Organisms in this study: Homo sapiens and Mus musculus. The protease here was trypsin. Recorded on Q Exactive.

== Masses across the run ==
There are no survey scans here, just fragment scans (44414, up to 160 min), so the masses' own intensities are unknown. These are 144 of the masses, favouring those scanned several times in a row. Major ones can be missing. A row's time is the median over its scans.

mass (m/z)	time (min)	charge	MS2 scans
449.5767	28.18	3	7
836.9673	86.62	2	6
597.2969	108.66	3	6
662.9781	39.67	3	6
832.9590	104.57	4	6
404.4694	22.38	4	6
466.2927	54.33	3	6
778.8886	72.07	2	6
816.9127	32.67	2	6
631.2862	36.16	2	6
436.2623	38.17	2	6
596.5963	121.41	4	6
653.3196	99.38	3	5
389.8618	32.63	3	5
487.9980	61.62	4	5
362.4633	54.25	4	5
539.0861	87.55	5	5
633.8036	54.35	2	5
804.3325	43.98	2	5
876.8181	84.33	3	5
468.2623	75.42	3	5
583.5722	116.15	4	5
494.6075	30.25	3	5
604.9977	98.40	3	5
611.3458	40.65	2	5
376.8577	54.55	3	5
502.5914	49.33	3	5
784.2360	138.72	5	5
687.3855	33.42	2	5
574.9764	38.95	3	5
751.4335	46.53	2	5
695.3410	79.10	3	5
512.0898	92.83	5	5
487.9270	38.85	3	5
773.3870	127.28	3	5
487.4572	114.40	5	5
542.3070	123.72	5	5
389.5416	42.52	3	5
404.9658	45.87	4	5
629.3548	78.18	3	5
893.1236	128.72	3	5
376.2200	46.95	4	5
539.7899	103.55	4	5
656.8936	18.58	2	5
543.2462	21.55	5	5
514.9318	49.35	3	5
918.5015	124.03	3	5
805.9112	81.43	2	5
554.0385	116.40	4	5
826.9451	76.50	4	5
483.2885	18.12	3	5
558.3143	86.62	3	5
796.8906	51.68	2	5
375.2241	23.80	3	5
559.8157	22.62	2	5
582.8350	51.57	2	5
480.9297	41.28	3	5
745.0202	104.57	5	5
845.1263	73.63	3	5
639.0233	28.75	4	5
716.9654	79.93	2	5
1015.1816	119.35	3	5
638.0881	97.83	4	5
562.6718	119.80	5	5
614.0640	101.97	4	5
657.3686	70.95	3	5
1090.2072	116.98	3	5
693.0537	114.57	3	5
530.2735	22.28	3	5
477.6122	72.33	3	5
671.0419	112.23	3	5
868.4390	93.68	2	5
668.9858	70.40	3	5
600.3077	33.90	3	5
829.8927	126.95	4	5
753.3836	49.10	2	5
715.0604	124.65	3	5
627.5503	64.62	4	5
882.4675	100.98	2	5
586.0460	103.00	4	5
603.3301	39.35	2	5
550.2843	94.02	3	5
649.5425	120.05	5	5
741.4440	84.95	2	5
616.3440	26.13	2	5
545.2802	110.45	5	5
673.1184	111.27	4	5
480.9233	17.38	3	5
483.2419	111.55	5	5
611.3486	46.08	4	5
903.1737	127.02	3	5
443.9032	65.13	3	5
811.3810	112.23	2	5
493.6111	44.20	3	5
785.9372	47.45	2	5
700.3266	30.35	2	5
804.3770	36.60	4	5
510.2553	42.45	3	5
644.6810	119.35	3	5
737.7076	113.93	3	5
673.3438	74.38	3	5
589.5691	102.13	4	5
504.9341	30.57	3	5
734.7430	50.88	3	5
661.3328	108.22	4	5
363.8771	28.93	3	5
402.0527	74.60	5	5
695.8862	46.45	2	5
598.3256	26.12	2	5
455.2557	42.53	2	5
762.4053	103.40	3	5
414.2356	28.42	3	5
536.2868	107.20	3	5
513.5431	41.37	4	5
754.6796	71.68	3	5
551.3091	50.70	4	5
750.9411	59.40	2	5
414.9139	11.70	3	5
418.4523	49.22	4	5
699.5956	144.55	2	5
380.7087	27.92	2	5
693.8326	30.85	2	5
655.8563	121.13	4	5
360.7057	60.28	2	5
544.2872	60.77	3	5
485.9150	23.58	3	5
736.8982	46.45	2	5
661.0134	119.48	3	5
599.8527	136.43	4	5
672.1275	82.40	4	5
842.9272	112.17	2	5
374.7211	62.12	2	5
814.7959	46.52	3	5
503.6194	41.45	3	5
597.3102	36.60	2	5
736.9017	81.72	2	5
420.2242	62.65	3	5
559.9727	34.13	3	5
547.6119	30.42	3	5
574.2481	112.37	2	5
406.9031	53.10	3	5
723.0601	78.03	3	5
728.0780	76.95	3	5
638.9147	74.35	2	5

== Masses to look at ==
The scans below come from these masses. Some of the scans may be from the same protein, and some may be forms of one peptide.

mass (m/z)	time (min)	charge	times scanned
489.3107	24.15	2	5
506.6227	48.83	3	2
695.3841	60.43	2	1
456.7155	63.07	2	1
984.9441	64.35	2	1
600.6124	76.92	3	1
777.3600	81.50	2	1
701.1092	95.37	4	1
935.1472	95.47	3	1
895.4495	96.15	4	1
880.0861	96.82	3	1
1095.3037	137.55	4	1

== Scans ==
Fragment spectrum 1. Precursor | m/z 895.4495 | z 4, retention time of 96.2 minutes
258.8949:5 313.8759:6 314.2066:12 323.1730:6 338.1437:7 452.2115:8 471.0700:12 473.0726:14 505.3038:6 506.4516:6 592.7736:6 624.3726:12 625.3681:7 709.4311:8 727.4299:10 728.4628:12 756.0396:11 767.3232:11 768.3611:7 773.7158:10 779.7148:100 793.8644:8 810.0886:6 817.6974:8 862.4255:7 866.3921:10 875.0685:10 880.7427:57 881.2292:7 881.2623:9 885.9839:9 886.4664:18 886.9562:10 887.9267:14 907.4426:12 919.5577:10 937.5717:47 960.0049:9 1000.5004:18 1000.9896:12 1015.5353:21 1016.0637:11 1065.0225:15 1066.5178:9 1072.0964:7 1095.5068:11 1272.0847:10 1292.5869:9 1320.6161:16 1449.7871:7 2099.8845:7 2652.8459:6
Proposed peptides:
#1 SILKPSTPIPPQEGEEVGESSEEQDNAPKSVLGK as its M+2 isotope (toss-up)
Source protein: Tight junction protein 2 (TJP2, Q9UDY2), if the peptide is right
Marked peaks: y25³⁺ (880.74); b9 (937.57); y25²⁺ (1320.62); y17²⁺ (887.93); b3 (314.21); y7 (728.46); b7 (727.43); y24²⁺ (1272.08); b9-H2O (919.56); int(PPQE) (452.21); b7-H2O (709.43); int(PPQ) (323.17)

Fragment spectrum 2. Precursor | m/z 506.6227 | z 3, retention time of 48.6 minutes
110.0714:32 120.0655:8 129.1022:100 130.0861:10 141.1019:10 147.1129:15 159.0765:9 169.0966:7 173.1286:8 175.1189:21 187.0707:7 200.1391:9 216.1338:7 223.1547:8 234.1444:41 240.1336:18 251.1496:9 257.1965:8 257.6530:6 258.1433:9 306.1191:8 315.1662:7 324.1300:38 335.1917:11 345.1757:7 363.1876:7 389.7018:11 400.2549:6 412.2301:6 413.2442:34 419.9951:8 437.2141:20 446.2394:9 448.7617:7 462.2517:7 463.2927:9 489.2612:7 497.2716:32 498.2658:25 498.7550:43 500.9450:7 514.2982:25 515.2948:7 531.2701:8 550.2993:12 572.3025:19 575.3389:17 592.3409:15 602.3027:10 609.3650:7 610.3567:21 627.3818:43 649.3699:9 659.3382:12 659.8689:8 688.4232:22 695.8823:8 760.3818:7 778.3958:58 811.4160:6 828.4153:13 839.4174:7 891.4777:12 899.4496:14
Proposed peptides:
#1 KATVNLLGEEKKST (near certain)
Source protein: Receptor expression-enhancing protein 5 (REEP5, Q00765)
Marked peaks: y7 (778.40); b6 (627.38); b5-NH3 (497.27); b5 (514.30); b6-NH3 (610.36); y8 (891.48); y3 (335.19); y7²⁺ (389.70); y4 (463.29); y8²⁺ (446.24); b2 (200.14); y12²⁺ (659.87); y1 (120.07); y7-H2O (760.38); b6-H2O (609.37); prec-NH3³⁺ (500.95); int(TVN) (315.17); b4 (400.25); b5²⁺ (257.65)

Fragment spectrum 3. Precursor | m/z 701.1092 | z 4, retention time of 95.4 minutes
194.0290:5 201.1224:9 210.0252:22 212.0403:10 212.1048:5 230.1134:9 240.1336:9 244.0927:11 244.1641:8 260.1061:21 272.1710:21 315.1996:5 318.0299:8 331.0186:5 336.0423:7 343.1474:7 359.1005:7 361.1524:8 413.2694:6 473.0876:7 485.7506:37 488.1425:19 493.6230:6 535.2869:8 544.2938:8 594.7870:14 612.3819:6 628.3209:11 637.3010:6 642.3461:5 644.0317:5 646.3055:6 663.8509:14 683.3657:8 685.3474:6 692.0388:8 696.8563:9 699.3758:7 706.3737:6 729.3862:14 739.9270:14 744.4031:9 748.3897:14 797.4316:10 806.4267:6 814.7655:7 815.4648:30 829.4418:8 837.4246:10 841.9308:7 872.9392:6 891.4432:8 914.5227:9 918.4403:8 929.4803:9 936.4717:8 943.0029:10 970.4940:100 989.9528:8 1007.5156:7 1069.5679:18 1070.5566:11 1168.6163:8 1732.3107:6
Proposed peptides:
#1 MGATPTPFKSTGDIAGTVVPETNKEPR (very likely)
Source protein: Tight junction protein 2 (TJP2, Q9UDY2)
Marked peaks: y8 (970.49); y8²⁺ (485.75); b3 (260.11); y2 (272.17); y9 (1069.57); y21³⁺ (748.39); y12²⁺ (663.85); int(TV) (201.12); int(GAT) (230.11); y6 (744.40); prec-NH3⁴⁺ (696.86); b4 (361.15); y10 (1168.62); y9²⁺ (535.29); b4-H2O (343.15); y16²⁺ (841.93); y13²⁺ (699.38); b13-H2O²⁺ (637.30); b13²⁺ (646.31); int(GAT-H2O) (212.10)

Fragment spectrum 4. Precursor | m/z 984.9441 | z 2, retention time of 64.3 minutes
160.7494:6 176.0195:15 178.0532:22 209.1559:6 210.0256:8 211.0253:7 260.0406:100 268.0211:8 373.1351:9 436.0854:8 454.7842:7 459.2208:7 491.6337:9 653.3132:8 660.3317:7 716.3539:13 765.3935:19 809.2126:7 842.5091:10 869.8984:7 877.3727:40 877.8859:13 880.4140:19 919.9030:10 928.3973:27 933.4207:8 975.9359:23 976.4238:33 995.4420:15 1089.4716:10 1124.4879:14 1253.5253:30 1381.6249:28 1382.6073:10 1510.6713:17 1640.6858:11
Proposed peptides:
#1 SKNEEKEEDDAENYRL (near certain)
Source protein: Dimethyladenosine transferase 1, mitochondrial (TFB1M, Q8WVM0)
Marked peaks: y14²⁺ (877.37); prec-NH3²⁺ (976.42); y10 (1253.53); y11 (1381.62); prec-H2O²⁺ (975.94); y6 (765.39); y7 (880.41); y12 (1510.67); y8 (995.44); y9 (1124.49); b6 (716.35); b9 (1089.47); int(NEE) (373.14); b4 (459.22)

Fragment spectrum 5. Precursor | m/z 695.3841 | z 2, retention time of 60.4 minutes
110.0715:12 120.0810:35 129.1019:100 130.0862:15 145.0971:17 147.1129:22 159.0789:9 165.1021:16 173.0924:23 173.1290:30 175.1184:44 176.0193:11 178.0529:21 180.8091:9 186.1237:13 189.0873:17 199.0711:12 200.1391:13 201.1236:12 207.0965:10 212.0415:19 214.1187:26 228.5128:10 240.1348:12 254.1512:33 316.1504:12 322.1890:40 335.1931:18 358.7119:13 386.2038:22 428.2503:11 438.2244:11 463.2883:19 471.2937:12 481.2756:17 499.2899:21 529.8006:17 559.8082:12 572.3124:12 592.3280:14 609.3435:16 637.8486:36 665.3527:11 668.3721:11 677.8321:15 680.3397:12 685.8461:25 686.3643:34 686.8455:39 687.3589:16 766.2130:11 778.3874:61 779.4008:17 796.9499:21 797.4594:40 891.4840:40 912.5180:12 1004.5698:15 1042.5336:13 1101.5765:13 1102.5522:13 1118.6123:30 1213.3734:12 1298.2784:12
Against scan 2, the neutral mass is about 128.09 Da lighter. Recurring here: that scan's y3, y4, y7 and y8. Moved by the same mass: scan 2's b5 to 386.20 (b4 here), b6 to 499.29 (b5 here).
Proposed peptides:
#1 ATVNLLGEEKKST (near certain)
Source protein: Receptor expression-enhancing protein 5 (REEP5, Q00765)
Marked peaks: y7 (778.39); y8 (891.48); b3-H2O (254.15); y10 (1118.61); b2 (173.09); b4 (386.20); b5 (499.29); y4 (463.29); y3 (335.19); y2-H2O (189.09); b5-H2O (481.28); a2 (145.10); y11²⁺ (609.34); y9 (1004.57); y5 (592.33); y10-NH3 (1101.58); a5 (471.29); y10²⁺ (559.81); int(TVNL) (428.25); y2 (207.10)

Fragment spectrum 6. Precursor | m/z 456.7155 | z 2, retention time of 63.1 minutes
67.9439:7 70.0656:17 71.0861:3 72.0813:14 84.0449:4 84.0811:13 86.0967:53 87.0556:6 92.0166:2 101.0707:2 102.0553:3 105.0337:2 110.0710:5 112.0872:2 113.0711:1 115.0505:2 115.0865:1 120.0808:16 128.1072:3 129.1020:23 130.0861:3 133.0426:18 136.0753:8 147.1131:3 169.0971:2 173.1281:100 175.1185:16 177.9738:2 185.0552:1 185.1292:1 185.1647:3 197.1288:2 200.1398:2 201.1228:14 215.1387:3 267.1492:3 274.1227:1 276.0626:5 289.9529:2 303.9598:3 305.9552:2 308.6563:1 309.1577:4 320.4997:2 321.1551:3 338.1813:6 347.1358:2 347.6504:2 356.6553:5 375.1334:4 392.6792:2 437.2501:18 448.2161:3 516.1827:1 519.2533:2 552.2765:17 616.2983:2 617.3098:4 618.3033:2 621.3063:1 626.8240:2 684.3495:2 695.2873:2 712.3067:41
Proposed peptides:
#1 SLC(cam)DVYR (near certain)
Source protein: Dimethyladenosine transferase 1, mitochondrial (TFB1M, Q8WVM0)
Marked peaks: a2 (173.13); immonium L/I (86.10); y5 (712.31); immonium C(cam) (133.04); y3 (437.25); y4 (552.28); y1 (175.12); immonium V (72.08); b2 (201.12); immonium Y (136.08); y2 (338.18); y5²⁺ (356.66); int(C(cam)D) (276.06); int(C(cam)DV) (375.13); y2-NH3 (321.16); immonium R-NH3 (112.09); y5-H2O²⁺ (347.65); int(LC(cam)) (274.12)

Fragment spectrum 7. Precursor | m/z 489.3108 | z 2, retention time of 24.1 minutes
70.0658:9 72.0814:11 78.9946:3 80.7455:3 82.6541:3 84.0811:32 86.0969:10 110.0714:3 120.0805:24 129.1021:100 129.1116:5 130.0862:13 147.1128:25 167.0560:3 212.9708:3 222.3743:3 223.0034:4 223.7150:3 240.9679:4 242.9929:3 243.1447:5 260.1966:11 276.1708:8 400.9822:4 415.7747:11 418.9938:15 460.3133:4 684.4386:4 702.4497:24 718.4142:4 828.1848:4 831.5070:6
Proposed peptides:
#1 KNAKYLLK (toss-up)
Source protein: Cadherin-5 (CDH5, P33151), if the peptide is right
Marked peaks: y1-H2O (129.10); immonium K-NH3 (84.08); y1 (147.11); y1-NH3 (130.09); y2 (260.20); immonium L/I (86.10); b7 (831.51); b2 (243.14)

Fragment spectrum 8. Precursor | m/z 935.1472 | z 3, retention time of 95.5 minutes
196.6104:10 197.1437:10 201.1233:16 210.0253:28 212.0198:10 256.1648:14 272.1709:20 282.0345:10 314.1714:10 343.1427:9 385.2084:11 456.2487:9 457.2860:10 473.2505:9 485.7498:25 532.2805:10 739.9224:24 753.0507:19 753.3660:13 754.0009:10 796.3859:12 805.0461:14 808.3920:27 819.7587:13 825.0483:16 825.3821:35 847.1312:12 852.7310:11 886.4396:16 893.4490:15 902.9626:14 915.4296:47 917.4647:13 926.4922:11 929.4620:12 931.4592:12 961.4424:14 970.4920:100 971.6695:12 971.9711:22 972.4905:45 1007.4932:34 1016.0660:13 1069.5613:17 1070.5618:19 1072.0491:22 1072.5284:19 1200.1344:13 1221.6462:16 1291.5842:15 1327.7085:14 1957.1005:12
Proposed peptides:
#1 MGATPTPFKSTGDIAGTVVPETNKEPR as its M+2 isotope (toss-up)
Source protein: Tight junction protein 2 (TJP2, Q9UDY2), if the peptide is right
Marked peaks: y8 (970.49); b17-H2O²⁺ (808.39); y8²⁺ (485.75); y2 (272.17); y9+i (1070.56); y9 (1069.56); b13 (1291.58); b9 (931.46); b4-H2O (343.14)

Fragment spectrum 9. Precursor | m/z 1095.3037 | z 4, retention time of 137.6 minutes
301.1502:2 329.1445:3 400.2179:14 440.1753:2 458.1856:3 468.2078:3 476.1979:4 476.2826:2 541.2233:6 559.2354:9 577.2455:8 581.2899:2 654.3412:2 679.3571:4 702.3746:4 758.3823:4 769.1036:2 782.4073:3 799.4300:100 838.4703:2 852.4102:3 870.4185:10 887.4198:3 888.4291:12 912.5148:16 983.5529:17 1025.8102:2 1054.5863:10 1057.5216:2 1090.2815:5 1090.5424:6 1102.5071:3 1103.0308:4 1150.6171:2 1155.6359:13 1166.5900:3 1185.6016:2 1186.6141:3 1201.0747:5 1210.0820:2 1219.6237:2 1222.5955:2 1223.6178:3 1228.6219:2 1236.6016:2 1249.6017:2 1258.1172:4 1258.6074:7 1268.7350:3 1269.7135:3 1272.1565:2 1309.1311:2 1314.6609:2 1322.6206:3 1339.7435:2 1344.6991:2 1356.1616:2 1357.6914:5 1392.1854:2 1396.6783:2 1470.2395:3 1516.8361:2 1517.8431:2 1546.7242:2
Proposed peptides: unknown

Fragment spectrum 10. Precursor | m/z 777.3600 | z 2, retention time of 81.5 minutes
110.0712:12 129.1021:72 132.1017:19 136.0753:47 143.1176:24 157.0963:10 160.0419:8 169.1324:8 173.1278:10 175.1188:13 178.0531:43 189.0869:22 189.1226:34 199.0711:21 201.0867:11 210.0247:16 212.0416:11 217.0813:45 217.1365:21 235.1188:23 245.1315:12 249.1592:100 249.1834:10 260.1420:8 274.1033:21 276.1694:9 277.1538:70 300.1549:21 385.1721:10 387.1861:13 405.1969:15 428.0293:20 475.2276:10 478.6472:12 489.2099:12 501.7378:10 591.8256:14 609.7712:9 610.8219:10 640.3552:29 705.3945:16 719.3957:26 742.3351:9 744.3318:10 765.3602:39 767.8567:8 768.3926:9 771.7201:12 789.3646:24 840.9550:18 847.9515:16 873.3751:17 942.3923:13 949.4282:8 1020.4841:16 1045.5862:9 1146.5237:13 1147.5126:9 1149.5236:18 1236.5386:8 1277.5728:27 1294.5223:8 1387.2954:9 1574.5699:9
Proposed peptides:
#1 IYMKNDPSAESEGL (near certain)
Source protein: Corrinoid adenosyltransferase MMAB (MMAB, Q96EY8)
Marked peaks: a2 (249.16); b2 (277.15); immonium Y (136.08); int(ES) (217.08); b6 (765.36); y2 (189.12); y12 (1277.57); y8 (789.36); int(ES-CO) (189.09); y3-H2O (300.15); int(ES-H2O) (199.07); int(SEG) (274.10); y1 (132.10); b10 (1149.52); b9 (1020.48); y4 (405.20); y11 (1146.52); y4-H2O (387.19); int(MKND) (489.21); int(AE) (201.09); int(PSAE) (385.17); b9-H2O²⁺ (501.74); b8²⁺ (475.23); b11-H2O²⁺ (609.77); b8 (949.43); int(MK) (260.14); b11 (1236.54)

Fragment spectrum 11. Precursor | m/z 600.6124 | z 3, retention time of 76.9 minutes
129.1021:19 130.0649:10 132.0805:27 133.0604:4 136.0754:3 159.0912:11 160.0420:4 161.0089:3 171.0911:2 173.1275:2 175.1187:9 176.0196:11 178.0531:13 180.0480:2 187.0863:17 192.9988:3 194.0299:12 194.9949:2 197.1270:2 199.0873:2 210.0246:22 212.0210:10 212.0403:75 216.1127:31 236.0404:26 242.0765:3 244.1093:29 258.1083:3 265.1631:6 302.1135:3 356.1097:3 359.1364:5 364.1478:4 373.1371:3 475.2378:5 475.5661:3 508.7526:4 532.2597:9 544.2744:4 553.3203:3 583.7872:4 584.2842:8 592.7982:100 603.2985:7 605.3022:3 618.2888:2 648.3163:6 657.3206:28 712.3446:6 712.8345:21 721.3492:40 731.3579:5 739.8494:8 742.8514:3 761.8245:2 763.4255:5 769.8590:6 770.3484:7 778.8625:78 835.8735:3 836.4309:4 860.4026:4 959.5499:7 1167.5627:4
Proposed peptides:
#1 GWDQEPAREQAGGGWR (near certain)
Source protein: Lipolysis-stimulated lipoprotein receptor (LSR, Q86X29)
Marked peaks: y11²⁺ (592.80); y14²⁺ (778.86); y13²⁺ (721.35); a2 (216.11); b2 (244.11); y12²⁺ (657.32); y13-NH3²⁺ (712.83); immonium W (159.09); y5 (532.26); y1 (175.12); y11-NH3²⁺ (584.28); y6 (603.30); y14-NH3²⁺ (770.35); y14-H2O²⁺ (769.86); y12-H2O²⁺ (648.32); y13-H2O²⁺ (712.34); y7 (731.36); b3 (359.14); y4 (475.24); y8 (860.40); y11-H2O²⁺ (583.79); y10²⁺ (544.27); y11-NH3 (1167.56); y9²⁺ (508.75); int(QE) (258.11); int(WD) (302.11); int(DQE) (373.14)

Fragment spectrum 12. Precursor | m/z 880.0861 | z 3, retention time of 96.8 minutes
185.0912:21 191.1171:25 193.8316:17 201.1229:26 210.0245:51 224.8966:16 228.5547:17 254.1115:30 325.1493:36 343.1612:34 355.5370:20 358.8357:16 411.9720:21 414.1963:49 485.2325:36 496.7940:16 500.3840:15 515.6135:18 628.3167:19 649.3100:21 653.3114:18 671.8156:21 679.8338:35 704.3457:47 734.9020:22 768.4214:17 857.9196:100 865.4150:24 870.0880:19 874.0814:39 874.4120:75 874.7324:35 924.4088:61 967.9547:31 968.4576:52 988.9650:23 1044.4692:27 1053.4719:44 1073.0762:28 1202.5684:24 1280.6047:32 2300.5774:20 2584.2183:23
Proposed peptides:
#1 AFTGREFDELNPSAQRDAC(cam)LNAR (toss-up)
Source protein: Sarcoplasmic/endoplasmic reticulum calcium ATPase 2 (ATP2A2, P16615), if the peptide is right
Marked peaks: y15²⁺ (857.92); prec-NH3³⁺ (874.41); b8 (924.41); b17²⁺+i (968.46); y6 (704.35); b9 (1053.47); prec-H2O³⁺ (874.08); y12²⁺ (679.83); b11 (1280.60); b17²⁺ (967.95); y18-H2O²⁺ (1044.47); a2 (191.12); y17²⁺ (988.97); int(PS) (185.09)

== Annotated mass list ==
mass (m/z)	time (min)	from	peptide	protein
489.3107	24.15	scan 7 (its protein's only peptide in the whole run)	KNAKYLLK (uncertain)	CDH5, if the peptide is right (rests on one peptide)
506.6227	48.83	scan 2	KATVNLLGEEKKST	REEP5
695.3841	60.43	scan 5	ATVNLLGEEKKST	REEP5
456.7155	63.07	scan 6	SLC(cam)DVYR	TFB1M
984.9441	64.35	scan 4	SKNEEKEEDDAENYRL	TFB1M
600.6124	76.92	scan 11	GWDQEPAREQAGGGWR	LSR
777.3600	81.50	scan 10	IYMKNDPSAESEGL	MMAB
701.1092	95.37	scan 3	MGATPTPFKSTGDIAGTVVPETNKEPR	TJP2
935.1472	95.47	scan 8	MGATPTPFKSTGDIAGTVVPETNKEPR as its M+2 isotope (uncertain)	TJP2, if the peptide is right
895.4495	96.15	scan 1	SILKPSTPIPPQEGEEVGESSEEQDNAPKSVLGK as its M+2 isotope (uncertain)	TJP2, if the peptide is right
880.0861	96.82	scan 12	AFTGREFDELNPSAQRDAC(cam)LNAR (uncertain)	ATP2A2, if the peptide is right
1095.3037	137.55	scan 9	no label	-

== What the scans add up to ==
- Scans 2 and 5: 2 peptides of Receptor expression-enhancing protein 5 (REEP5, Q00765). These scans cover residues 176-189 of its 189 residues.
- Scans 4 and 6: 2 peptides of Dimethyladenosine transferase 1, mitochondrial (TFB1M, Q8WVM0). These scans cover residues 302-308 and 331-346 of its 346 residues.